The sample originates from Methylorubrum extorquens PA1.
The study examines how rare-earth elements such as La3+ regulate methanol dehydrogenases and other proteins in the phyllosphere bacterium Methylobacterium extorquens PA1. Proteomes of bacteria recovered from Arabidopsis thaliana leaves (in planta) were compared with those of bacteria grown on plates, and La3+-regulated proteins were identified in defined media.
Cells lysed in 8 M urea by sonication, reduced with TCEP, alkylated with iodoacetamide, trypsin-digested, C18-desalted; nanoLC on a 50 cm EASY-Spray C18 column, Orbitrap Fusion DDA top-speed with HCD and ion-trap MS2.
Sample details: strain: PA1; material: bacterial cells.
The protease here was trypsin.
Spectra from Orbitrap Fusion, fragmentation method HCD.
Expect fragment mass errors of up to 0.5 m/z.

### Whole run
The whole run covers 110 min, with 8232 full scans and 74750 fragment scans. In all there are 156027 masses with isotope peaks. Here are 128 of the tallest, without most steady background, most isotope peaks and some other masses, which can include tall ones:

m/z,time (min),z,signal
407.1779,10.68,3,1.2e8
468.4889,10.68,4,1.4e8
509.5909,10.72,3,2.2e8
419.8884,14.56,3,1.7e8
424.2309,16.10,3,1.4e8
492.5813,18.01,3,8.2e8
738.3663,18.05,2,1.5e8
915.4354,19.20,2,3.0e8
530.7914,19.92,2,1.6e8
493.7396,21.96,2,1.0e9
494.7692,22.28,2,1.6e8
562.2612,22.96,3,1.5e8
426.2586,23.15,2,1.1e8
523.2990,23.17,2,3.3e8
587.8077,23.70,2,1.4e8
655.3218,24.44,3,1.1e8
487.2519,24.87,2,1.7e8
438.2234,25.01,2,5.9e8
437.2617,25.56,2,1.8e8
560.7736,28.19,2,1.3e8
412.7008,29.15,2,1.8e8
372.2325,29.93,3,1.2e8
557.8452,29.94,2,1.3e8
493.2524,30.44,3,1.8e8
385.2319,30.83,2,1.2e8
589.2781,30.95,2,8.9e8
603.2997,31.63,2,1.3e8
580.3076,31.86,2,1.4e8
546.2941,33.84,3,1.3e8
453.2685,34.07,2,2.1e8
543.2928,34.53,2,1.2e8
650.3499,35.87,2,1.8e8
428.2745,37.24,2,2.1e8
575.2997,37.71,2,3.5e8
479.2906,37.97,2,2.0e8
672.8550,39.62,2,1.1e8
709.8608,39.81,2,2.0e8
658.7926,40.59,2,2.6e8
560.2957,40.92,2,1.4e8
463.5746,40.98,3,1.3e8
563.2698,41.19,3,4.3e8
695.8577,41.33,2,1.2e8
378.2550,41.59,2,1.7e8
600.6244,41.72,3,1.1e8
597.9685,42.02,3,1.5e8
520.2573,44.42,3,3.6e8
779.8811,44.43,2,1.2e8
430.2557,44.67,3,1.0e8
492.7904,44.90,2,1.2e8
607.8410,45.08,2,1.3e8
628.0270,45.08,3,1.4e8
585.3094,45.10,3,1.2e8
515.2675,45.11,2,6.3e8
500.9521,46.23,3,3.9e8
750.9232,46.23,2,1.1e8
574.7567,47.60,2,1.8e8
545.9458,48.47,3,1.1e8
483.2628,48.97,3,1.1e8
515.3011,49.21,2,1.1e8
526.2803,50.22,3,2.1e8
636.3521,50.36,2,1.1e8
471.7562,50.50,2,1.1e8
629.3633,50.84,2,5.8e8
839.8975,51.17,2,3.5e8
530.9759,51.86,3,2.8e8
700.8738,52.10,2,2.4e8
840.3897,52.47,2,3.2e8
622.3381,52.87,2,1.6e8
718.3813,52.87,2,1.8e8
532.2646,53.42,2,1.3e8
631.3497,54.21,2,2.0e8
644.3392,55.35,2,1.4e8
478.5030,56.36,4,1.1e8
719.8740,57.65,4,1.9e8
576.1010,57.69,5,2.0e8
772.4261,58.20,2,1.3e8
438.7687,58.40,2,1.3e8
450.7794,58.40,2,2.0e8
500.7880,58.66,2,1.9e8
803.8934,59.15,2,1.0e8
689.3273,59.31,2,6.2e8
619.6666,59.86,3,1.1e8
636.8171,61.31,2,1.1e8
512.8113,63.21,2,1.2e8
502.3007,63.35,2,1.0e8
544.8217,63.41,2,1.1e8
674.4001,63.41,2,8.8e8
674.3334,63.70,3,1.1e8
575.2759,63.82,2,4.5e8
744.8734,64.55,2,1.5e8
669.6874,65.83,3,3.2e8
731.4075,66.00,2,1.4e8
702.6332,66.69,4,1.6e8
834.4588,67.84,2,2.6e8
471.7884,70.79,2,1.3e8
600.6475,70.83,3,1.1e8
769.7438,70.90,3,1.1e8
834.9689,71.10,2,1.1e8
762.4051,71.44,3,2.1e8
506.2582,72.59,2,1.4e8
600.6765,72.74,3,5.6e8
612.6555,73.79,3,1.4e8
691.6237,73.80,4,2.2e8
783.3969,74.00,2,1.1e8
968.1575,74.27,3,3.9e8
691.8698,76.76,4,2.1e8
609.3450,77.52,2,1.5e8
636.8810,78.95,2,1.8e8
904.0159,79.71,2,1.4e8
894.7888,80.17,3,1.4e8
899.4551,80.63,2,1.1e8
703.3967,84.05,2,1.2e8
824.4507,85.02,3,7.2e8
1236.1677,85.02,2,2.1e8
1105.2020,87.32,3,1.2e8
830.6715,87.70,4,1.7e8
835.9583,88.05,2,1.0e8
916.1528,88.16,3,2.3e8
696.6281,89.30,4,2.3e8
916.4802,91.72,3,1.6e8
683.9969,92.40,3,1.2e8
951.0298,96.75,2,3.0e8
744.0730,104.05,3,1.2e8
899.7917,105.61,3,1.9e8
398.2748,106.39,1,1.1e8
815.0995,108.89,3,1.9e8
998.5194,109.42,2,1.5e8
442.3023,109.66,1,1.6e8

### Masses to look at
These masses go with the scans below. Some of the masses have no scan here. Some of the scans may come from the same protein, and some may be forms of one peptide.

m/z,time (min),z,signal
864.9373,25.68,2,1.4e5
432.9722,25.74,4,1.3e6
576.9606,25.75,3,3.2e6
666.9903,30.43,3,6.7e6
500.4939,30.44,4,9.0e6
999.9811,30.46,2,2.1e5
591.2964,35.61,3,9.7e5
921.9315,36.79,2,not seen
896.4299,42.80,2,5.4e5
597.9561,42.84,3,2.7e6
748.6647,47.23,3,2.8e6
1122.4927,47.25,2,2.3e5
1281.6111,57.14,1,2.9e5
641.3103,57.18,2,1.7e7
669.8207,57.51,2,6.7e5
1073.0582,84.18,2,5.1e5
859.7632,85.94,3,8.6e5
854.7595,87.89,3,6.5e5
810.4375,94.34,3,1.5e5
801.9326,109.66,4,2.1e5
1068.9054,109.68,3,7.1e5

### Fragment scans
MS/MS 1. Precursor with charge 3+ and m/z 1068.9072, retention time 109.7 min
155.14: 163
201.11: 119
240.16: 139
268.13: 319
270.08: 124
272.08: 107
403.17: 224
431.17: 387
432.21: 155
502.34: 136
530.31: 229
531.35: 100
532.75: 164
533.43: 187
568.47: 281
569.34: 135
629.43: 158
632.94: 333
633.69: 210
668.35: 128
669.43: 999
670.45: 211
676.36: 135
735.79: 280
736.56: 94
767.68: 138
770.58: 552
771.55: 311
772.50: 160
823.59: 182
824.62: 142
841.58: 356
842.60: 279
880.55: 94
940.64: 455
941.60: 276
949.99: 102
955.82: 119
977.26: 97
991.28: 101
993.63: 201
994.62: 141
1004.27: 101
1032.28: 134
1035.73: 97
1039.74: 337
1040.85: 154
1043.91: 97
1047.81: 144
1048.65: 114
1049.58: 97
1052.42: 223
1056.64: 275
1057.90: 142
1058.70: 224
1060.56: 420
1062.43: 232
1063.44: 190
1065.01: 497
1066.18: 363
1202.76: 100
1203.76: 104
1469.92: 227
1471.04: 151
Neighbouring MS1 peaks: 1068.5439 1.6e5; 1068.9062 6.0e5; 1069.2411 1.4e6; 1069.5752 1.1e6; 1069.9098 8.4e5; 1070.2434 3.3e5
Call: SPATFTAFGLAAEAESLAPGLYVVATPIGNLR, probability 90%
Explained peaks:
632.94	b13²⁺
669.43	y6
670.45	y6 M+1
676.36	b7
735.79	y14²⁺
767.68	b16-H2O²⁺
770.58	y7
771.55	y7 M+1
823.59	y8-H2O or b8
841.58	y8
880.55	b9
940.64	y9
941.60	y9 M+1
993.63	b10
994.62	b10 M+1
1035.73	y20²⁺
1039.74	y10
1040.85	y10 M+1
1202.76	y11
1469.92	y14
1471.04	y14 M+1

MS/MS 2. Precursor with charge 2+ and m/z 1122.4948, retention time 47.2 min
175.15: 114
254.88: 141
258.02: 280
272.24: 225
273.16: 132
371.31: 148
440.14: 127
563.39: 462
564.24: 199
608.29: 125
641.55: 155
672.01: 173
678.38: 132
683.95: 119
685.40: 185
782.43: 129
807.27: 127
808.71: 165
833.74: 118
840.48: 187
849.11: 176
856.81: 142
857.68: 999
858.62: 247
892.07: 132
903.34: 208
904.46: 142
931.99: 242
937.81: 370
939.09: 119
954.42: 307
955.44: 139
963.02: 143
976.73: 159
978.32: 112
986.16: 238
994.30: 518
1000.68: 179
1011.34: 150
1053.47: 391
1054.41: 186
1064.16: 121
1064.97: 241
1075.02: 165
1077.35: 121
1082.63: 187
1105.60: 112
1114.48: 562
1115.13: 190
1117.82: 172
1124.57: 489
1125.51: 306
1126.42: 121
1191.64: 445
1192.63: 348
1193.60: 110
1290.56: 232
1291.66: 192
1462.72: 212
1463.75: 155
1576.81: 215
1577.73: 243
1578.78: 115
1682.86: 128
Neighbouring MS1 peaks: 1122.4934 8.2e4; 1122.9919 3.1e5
Call: AWLC(+57.02)HNGDVAPSEEDYQPR, probability 99%
Explained peaks:
175.15	y1
272.24	y2
371.31	b3
563.39	y4
564.24	y4 M+1
678.38	y5
782.43	b6
857.68	y15²⁺
937.81	y16²⁺
954.42	b8
955.44	b8 M+1
994.30	y17²⁺
1053.47	b9
1054.41	b9 M+1
1124.57	b10
1125.51	b10 M+1
1191.64	y10
1192.63	y10 M+1
1290.56	y11
1462.72	y13
1463.75	y13 M+1
1576.81	y14
1577.73	y14 M+1

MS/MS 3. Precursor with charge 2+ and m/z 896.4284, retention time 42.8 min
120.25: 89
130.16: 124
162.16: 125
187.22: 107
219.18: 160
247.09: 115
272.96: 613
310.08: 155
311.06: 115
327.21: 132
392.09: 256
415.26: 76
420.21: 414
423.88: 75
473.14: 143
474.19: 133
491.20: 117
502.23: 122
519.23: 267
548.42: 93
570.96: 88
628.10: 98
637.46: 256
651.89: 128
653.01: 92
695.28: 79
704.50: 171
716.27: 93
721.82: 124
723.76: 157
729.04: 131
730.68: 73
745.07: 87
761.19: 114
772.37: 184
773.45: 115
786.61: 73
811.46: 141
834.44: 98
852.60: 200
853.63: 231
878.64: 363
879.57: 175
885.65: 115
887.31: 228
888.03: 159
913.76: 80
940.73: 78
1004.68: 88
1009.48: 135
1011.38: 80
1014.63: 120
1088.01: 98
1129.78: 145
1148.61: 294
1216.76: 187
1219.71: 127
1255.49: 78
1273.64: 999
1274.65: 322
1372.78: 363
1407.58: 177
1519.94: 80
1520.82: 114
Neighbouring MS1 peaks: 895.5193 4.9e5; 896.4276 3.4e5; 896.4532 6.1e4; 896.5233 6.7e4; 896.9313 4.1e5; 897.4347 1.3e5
Call: SGQFVGSDELGNKYYK, probability 99%
Explained peaks:
120.25	Imm-F
130.16	y1-NH3
272.96	b3
310.08	y2
392.09	a4
420.21	b4
473.14	y3
491.20	a5
502.23	b5-NH3
519.23	b5
548.42	a6
637.46	y11²⁺
761.19	b8-NH3
772.37	y6
773.45	y6 M+1
885.65	y7
887.31	parent-H2O²⁺
1014.63	y8
1129.78	y9
1216.76	y10
1255.49	y11-H2O
1273.64	y11
1274.65	y11 M+1
1372.78	y12
1519.94	y13

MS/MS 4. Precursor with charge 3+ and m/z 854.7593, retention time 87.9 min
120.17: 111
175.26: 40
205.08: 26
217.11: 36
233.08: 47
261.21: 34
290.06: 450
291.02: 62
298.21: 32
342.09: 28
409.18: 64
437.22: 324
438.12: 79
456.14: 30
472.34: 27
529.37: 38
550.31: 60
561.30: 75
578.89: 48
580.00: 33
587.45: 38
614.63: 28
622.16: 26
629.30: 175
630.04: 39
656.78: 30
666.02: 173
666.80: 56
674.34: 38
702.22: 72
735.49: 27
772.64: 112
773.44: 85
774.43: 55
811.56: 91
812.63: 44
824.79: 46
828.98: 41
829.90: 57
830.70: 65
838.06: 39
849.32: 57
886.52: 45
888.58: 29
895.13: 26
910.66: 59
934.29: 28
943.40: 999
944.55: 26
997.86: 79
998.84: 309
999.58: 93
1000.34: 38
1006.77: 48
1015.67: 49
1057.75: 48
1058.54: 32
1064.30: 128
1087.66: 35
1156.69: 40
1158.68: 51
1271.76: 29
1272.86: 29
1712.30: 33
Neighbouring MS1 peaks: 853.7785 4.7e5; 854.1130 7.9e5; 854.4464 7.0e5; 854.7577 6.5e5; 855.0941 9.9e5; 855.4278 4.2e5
Call: (+27.99)-GFGFIQPEDGSKDVFVHISAVER, probability 90%
Explained peaks:
120.17	Imm-F
175.26	y1
205.08	a2
233.08	b2
290.06	b3
409.18	a4
437.22	b4
438.12	b4 M+1
529.37	y9²⁺
550.31	b5
561.30	y5
578.89	y10²⁺
629.30	y17³⁺
666.02	y18-H2O³⁺
674.34	y6
772.64	y14²⁺
811.56	y7
812.63	y7 M+1
829.90	y15²⁺
886.52	b8-H2O
910.66	y8
943.40	y17²⁺
998.84	y18-NH3²⁺
1057.75	y9
1156.69	y10
1271.76	y11
1272.86	y11 M+1

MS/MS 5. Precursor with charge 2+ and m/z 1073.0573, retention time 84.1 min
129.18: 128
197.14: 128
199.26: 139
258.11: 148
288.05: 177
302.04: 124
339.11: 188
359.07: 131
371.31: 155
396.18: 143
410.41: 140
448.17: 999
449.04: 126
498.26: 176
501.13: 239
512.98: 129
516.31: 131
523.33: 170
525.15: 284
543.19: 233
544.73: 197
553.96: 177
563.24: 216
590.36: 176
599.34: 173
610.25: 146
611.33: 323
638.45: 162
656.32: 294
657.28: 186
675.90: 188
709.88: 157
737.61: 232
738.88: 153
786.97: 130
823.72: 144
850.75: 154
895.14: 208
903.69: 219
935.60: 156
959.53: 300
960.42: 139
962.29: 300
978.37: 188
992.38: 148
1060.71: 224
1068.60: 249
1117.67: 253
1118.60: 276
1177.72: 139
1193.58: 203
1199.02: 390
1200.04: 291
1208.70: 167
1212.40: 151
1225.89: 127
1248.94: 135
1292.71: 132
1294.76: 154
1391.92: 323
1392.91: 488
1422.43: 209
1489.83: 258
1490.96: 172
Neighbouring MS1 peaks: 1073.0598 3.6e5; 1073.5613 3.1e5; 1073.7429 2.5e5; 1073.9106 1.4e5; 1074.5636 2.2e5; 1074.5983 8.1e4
Call: AGETLALVSDAGTPLVSDPGFK, probability 90%
Explained peaks:
129.18	b2 or y1-H2O
258.11	b3
359.07	b4
448.17	y4
449.04	y4 M+1
525.15	b6-H2O
543.19	b6
563.24	y5
638.45	b7-H2O
656.32	b7
959.53	y9
960.42	y9 M+1
1060.71	y10
1117.67	y11
1489.83	y15
1490.96	y15 M+1

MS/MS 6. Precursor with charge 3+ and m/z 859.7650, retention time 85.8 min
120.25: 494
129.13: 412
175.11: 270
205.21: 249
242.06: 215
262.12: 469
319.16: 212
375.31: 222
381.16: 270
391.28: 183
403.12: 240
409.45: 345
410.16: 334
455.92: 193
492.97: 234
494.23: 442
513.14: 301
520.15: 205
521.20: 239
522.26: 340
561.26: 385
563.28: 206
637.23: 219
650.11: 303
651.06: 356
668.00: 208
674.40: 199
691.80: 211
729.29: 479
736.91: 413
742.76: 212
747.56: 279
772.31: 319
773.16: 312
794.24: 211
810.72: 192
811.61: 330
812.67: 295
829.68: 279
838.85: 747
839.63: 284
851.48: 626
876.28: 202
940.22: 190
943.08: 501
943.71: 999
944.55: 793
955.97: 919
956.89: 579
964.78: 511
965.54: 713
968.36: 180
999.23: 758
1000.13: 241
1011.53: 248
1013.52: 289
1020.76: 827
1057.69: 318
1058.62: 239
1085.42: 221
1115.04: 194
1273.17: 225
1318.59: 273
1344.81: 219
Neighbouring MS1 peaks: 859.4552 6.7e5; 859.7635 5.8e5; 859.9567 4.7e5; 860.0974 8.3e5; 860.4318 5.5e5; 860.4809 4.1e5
Relative to scan 4, this peptide measures about 15.02 Da heavier. Recurring here: scan 4's y1, y5, y6, y7 and y9.
Call: GFGFIQPEDGSK(+43.01)DVFVHISAVER, probability 80%; else anything else, probability 20%
Explained peaks:
120.25	Imm-F
175.11	y1
205.21	b2
262.12	b3
381.16	a4
391.28	b4-H2O
403.12	y3
409.45	b4
455.92	y8²⁺
522.26	b5
561.26	y5
674.40	y6
747.56	b7
794.24	y14²⁺
811.61	y7
851.48	y15²⁺
876.28	b8
943.71	b17-H2O²⁺
964.78	y17²⁺
1057.69	y9
1058.62	y9 M+1
1085.42	y19²⁺

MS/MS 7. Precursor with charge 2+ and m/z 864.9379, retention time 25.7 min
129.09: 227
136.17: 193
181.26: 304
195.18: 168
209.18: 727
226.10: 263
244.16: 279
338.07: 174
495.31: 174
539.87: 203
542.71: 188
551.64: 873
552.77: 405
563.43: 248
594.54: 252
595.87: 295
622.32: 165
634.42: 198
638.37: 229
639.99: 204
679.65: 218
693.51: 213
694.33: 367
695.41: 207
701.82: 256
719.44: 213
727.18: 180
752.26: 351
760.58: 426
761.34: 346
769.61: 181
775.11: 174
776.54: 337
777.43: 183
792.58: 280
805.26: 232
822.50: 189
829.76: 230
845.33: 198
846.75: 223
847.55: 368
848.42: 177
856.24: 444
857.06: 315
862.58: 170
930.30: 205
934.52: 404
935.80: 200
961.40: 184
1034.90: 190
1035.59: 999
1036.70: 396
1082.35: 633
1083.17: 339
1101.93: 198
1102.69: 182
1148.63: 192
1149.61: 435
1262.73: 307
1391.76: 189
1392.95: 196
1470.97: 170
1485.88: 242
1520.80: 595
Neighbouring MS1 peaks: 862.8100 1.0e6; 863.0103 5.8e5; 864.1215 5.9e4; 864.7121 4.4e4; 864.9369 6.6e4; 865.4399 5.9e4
Call: AHEENLTGTAAAYRPK, probability 99%
Explained peaks:
129.09	y1-H2O
136.17	Imm-Y
181.26	a2
209.18	b2
226.10	y2-H2O
244.16	y2
338.07	b3
563.43	y4
634.42	y5
694.33	b6
695.41	b6 M+1
776.54	y7
856.24	parent-H2O²⁺
934.52	y9
1035.59	y10
1036.70	y10 M+1
1148.63	y11
1262.73	y12
1391.76	y13
1392.95	y13 M+1
1485.88	b14
1520.80	y14

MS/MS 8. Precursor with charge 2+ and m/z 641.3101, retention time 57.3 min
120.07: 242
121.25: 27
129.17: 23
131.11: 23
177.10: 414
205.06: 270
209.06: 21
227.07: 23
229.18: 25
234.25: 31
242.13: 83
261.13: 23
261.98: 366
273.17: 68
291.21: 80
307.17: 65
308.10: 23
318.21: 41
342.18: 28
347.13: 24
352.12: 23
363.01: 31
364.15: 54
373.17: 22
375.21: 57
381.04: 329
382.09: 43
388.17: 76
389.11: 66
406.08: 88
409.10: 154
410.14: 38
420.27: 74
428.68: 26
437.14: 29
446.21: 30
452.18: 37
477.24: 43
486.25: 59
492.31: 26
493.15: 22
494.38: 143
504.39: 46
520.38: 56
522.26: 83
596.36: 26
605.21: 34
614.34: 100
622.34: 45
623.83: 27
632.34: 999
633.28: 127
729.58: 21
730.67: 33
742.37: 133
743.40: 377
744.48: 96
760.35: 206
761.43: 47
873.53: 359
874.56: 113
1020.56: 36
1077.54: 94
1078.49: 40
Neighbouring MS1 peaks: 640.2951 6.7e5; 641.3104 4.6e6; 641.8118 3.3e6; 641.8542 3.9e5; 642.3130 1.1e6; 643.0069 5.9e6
Call: GFGFIQPEDGSK, probability 99%
Explained peaks:
120.07	Imm-F
129.17	y1-H2O
177.10	a2
205.06	b2
261.98	b3
273.17	y3-H2O
291.21	y3
381.04	y7²⁺ or a4
388.17	y4-H2O
406.08	y4
409.10	b4
410.14	b4 M+1
494.38	a5
504.39	b5-H2O
522.26	b5
614.34	y6-H2O
622.34	a6
742.37	y7-H2O
743.40	y7-NH3
744.48	y7-NH3 M+1
760.35	y7
761.43	y7 M+1
873.53	y8
874.56	y8 M+1
1077.54	y10
1078.49	y10 M+1

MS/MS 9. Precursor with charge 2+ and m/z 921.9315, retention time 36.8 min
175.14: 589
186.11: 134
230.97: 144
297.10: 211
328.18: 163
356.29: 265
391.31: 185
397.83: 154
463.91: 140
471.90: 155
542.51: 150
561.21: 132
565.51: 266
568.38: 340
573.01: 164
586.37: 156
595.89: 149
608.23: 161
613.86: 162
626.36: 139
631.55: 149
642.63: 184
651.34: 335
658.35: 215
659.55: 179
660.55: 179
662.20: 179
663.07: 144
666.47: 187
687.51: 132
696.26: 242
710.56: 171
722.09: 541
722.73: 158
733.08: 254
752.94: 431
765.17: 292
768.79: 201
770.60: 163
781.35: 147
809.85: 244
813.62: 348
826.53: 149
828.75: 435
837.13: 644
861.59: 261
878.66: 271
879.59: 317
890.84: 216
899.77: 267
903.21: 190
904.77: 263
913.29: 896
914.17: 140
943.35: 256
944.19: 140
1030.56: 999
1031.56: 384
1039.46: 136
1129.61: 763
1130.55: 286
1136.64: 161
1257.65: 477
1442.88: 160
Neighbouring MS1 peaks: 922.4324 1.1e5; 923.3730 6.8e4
Call: GLTEGQKVSYEMETDR, probability 99%
Explained peaks:
175.14	y1
391.31	y3
565.51	y9²⁺
568.38	b6-H2O
586.37	b6
651.34	y5
696.26	b7-H2O
722.09	y12²⁺
813.62	b8
837.13	y14²⁺
913.29	parent-H2O²⁺
943.35	y7
944.19	y7 M+1
1030.56	y8
1031.56	y8 M+1
1129.61	y9
1130.55	y9 M+1
1257.65	y10
1442.88	y12

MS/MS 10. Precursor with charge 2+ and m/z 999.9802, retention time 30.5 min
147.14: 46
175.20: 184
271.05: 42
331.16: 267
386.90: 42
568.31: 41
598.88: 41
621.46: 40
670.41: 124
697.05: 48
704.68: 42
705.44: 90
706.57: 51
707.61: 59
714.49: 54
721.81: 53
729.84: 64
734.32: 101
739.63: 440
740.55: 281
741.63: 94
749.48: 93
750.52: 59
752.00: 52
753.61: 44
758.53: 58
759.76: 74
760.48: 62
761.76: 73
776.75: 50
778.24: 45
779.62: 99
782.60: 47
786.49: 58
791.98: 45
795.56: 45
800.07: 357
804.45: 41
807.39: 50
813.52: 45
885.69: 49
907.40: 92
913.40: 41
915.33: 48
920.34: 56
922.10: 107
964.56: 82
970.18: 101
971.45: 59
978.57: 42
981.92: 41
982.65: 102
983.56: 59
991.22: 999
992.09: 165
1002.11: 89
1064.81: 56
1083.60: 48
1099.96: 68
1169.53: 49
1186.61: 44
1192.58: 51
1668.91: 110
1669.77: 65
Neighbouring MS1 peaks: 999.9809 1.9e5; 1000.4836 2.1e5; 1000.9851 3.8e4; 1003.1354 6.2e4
Relative to scan 9, the neutral mass is about 156.10 Da heavier. The peaks in common include that scan's b8 and y1. Shifted by that mass, divided by the ion's charge: scan 9's y5 to 807.39 (y6 here), y8 to 1186.61 (y9 here), y12²⁺ to 800.07 (y13²⁺ here), y14²⁺ to 915.33 (y15²⁺ here).
Call: GLTEGQKVSYEMETDRR, probability 99%
Explained peaks:
175.20	y1
331.16	y2
568.31	b6-H2O
707.61	y11²⁺
714.49	b7
795.56	b8-H2O
800.07	y13²⁺
807.39	y6
813.52	b8
915.33	y15²⁺
991.22	parent-H2O²⁺
1169.53	y9-NH3
1186.61	y9
1192.58	b11
1668.91	b15
1669.77	b15 M+1

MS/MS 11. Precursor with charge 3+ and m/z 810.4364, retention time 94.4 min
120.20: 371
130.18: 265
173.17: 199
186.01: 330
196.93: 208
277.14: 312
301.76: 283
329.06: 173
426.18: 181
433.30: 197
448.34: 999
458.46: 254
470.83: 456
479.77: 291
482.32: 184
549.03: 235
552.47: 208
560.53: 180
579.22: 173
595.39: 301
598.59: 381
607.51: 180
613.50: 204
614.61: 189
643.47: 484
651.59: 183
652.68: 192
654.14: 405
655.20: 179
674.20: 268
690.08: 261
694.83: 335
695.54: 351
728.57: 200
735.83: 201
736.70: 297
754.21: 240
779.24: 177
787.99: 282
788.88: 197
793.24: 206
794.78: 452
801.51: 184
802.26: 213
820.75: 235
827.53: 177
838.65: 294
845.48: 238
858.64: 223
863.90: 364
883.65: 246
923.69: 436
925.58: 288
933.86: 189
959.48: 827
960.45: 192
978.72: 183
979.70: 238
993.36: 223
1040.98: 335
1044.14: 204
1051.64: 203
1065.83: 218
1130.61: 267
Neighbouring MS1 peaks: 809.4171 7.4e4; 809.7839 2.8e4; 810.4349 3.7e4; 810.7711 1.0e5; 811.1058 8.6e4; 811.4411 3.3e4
Call: not identified

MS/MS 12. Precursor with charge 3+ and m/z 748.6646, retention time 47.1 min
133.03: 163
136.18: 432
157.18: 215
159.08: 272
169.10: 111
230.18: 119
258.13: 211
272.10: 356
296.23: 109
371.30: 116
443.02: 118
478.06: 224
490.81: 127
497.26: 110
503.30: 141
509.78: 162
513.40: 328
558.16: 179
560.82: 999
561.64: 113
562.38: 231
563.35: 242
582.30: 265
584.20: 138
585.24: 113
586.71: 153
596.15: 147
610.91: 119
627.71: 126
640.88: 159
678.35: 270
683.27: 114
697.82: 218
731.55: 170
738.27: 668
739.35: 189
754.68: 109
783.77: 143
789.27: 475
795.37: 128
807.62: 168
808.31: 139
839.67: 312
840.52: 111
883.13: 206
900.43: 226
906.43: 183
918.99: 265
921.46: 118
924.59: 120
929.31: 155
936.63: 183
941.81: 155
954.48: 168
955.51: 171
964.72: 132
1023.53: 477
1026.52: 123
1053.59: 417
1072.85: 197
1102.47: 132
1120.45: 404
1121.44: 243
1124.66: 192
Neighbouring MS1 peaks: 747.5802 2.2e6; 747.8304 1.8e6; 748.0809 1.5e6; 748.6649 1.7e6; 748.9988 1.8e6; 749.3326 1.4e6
The same neutral mass as scan 2, in a different charge state and at about the same time. The peaks in common include that scan's b3, b8, b9, b10, y2, y4 and y5.
Call: AWLC(+57.02)HNGDVAPSEEDYQPR, probability 99%
Explained peaks:
136.18	Imm-Y
157.18	y1-H2O
159.08	Imm-W
230.18	a2
258.13	b2
272.10	y2
371.30	b3
478.06	b8²⁺
513.40	b4-H2O
560.82	y9²⁺
563.35	y4
678.35	y5
783.77	b14²⁺
789.27	y14²⁺
936.63	y7
954.48	b8
1023.53	y8
1026.52	b18-H2O²⁺
1053.59	b9
1120.45	y9
1121.44	y9 M+1
1124.66	b10

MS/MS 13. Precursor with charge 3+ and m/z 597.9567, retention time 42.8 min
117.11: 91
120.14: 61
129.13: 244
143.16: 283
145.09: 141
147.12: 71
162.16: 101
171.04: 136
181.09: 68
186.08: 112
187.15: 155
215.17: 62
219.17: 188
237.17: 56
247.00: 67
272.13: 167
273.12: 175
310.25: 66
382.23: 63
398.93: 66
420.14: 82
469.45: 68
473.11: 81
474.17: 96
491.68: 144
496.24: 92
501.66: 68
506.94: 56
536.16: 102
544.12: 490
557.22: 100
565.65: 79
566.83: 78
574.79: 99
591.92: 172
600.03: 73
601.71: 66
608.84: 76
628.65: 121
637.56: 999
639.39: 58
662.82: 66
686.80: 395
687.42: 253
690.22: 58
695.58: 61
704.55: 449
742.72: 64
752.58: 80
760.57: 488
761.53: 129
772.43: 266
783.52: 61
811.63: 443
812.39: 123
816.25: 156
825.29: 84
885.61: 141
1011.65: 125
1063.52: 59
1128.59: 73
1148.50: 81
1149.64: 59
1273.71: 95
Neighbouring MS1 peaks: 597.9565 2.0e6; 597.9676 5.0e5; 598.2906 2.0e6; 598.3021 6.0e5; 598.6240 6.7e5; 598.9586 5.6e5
The same neutral mass as scan 3, at another charge and at about the same time. The peaks in common include scan 3's b3, b4, y2, y3, y6, y7, y11 and y11²⁺.
Call: SGQFVGSDELGNKYYK, probability 99%
Explained peaks:
117.11	a2
120.14	Imm-F
129.13	y1-H2O
145.09	b2
147.12	y1
237.17	y3²⁺
273.12	b3
310.25	y2
420.14	b4
473.11	y3
544.12	y14-H2O³⁺
565.65	y9²⁺
600.03	y10-H2O²⁺
608.84	y10²⁺
637.56	y11²⁺
686.80	y12²⁺
760.57	y13²⁺
772.43	y6
885.61	y7
1273.71	y11

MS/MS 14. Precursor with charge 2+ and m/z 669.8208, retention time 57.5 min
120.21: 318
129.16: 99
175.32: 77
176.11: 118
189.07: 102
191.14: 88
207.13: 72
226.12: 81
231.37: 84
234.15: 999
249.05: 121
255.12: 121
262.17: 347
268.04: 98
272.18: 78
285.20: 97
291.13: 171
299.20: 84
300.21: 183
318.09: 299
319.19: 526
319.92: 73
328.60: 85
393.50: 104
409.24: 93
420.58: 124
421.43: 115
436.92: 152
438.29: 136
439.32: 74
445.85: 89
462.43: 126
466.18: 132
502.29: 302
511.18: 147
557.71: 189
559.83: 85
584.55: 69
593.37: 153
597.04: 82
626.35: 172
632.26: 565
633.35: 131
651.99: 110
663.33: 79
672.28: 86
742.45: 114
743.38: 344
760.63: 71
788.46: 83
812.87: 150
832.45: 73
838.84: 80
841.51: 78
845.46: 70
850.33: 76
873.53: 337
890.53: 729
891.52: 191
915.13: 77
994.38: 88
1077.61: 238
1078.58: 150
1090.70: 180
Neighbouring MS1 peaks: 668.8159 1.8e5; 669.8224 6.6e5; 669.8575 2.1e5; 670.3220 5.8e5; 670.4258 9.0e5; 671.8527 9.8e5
Against scan 8, this peptide measures about 57.02 Da heavier. Shared peaks include scan 8's y8 and y10. Shifted by that mass: that scan's b2 to 262.17, b3 to 319.19, b4 to 466.18.
Call: (+57.02)-GFGFIQPEDGSK, probability 70%; else anything else, probability 30%
Explained peaks:
120.21	Imm-F
129.16	y1-H2O
234.15	y2 or a2
262.17	b2
291.13	y3 or a3
319.19	b3
438.29	a4
466.18	b4
632.26	y6
633.35	y6 M+1
742.45	y7-H2O
743.38	y7-NH3
873.53	y8
1077.61	y10
1078.58	y10 M+1

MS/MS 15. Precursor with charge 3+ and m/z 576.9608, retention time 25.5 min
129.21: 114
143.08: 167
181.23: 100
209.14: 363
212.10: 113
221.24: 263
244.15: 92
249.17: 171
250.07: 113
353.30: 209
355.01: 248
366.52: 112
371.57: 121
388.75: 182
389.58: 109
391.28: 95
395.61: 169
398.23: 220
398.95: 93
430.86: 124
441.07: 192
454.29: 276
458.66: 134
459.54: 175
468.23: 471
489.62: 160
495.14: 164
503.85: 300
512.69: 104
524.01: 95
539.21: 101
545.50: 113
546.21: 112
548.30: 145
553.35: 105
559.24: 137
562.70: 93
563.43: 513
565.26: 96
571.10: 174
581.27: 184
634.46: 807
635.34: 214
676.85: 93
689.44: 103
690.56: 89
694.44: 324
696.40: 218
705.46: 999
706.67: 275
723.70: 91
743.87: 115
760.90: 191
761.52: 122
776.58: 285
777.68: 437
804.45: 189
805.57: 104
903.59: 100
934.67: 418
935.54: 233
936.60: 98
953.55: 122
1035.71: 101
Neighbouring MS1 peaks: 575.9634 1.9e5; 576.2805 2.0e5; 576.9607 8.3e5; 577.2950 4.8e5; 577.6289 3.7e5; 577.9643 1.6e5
Same neutral mass as scan 7, in a different charge state and at about the same time. Recurring here: that scan's b2, b6, y2, y4, y5, y7, y9 and y10.
Call: AHEENLTGTAAAYRPK, probability 99%
Explained peaks:
129.21	y1-H2O
181.23	a2
209.14	b2
244.15	y2
353.30	y6²⁺
398.23	b7²⁺
468.23	y9²⁺ or b9-H2O²⁺
503.85	b10-H2O²⁺
548.30	b11²⁺
553.35	a5 or y15³⁺
563.43	y4
571.10	parent-H2O³⁺
581.27	b5
634.46	y5
635.34	y5 M+1
694.44	b6
696.40	y13²⁺
705.46	y6
760.90	y14²⁺
776.58	y7
934.67	y9
953.55	b9
1035.71	y10

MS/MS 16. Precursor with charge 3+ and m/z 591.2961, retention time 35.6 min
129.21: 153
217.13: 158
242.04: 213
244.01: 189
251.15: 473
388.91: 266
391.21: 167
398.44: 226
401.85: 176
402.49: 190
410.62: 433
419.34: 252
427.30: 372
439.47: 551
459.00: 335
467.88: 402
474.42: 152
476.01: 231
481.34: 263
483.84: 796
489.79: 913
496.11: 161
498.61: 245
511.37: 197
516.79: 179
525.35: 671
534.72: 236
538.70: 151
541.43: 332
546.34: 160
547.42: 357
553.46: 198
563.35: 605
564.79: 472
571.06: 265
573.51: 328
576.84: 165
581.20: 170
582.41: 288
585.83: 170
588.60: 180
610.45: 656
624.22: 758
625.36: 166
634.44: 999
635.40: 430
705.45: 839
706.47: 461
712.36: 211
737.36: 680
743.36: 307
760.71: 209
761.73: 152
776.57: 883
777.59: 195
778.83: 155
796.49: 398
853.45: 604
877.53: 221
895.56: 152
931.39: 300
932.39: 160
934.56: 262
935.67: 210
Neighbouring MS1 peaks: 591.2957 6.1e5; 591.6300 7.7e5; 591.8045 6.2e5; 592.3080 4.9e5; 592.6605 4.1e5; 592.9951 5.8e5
Relative to scan 7, the neutral mass is about 43.01 Da heavier. The peaks in common include scan 7's y4, y5, y7 and y9. Moved by the same mass: that scan's b6 to 737.36.
Call: (+43.01)-AHEENLTGTAAAYRPK, probability 65%; else anything else, probability 35%
Explained peaks:
388.91	y7²⁺
439.47	y8²⁺
467.88	y9²⁺
546.34	y4-NH3
563.35	y4
624.22	b5
625.36	b5 M+1
634.44	y5
635.40	y5 M+1
705.45	y6
706.47	y6 M+1
737.36	b6
776.57	y7
777.59	y7 M+1
877.53	y8
895.56	b8
934.56	y9

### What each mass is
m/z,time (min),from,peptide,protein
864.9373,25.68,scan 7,AHEENLTGTAAAYRPK,NADH:ubiquinone oxidoreductase 17.2 kD subunit (A0A2N9AWF8)
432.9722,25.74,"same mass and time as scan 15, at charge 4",AHEENLTGTAAAYRPK,NADH:ubiquinone oxidoreductase 17.2 kD subunit (A0A2N9AWF8)
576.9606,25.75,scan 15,AHEENLTGTAAAYRPK,NADH:ubiquinone oxidoreductase 17.2 kD subunit (A0A2N9AWF8)
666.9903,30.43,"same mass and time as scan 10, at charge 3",GLTEGQKVSYEMETDRR,cspE
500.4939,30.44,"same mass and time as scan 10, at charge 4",GLTEGQKVSYEMETDRR,cspE
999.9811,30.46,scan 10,GLTEGQKVSYEMETDRR,cspE
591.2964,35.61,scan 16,(+43.01)-AHEENLTGTAAAYRPK (uncertain),"NADH:ubiquinone oxidoreductase 17.2 kD subunit (A0A2N9AWF8), if the peptide is right"
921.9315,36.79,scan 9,GLTEGQKVSYEMETDR,cspE
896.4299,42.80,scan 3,SGQFVGSDELGNKYYK,NADH:ubiquinone oxidoreductase 17.2 kD subunit (A0A2N9AWF8)
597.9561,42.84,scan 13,SGQFVGSDELGNKYYK,NADH:ubiquinone oxidoreductase 17.2 kD subunit (A0A2N9AWF8)
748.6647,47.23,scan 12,AWLC(+57.02)HNGDVAPSEEDYQPR,NADH:ubiquinone oxidoreductase 17.2 kD subunit (A0A2N9AWF8)
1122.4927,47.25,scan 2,AWLC(+57.02)HNGDVAPSEEDYQPR,NADH:ubiquinone oxidoreductase 17.2 kD subunit (A0A2N9AWF8)
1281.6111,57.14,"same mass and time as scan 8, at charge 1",GFGFIQPEDGSK,cspE
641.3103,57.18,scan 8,GFGFIQPEDGSK,cspE
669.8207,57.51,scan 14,(+57.02)-GFGFIQPEDGSK (uncertain),"cspE, if the peptide is right"
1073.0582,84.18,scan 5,AGETLALVSDAGTPLVSDPGFK,rmsL
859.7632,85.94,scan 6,GFGFIQPEDGSK(+43.01)DVFVHISAVER (uncertain),"cspE, if the peptide is right"
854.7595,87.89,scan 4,(+27.99)-GFGFIQPEDGSKDVFVHISAVER,cspE
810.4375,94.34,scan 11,unknown,-
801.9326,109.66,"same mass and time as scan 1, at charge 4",SPATFTAFGLAAEAESLAPGLYVVATPIGNLR,rmsL
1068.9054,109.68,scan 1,SPATFTAFGLAAEAESLAPGLYVVATPIGNLR,rmsL

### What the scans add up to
- Scans 1 and 5: 2 peptides of Ribosomal RNA small subunit methyltransferase I (rmsL, A0A2N9AZ64, Methylorubrum extorquens). These scans cover residues 15-46 and 104-125 of its 316 residues.
- Scans 2, 3, 7, 12, 13 and 15: 3 peptides of NADH:ubiquinone oxidoreductase 17.2 kD subunit (TK0001_5069, A0A2N9AWF8, Methylorubrum extorquens). These scans cover residues 60-75, 109-127 and 132-147 of its 170 residues. Scan 16 may belong here too.
- Scans 4, 8, 9 and 10: 4 peptides of Cold-shock protein (cspE, A0A1S1P5F5, Methylorubrum extorquens). These scans cover residues 14-36 and 41-57 of its 69 residues. Scans 6 and 14 may belong here too.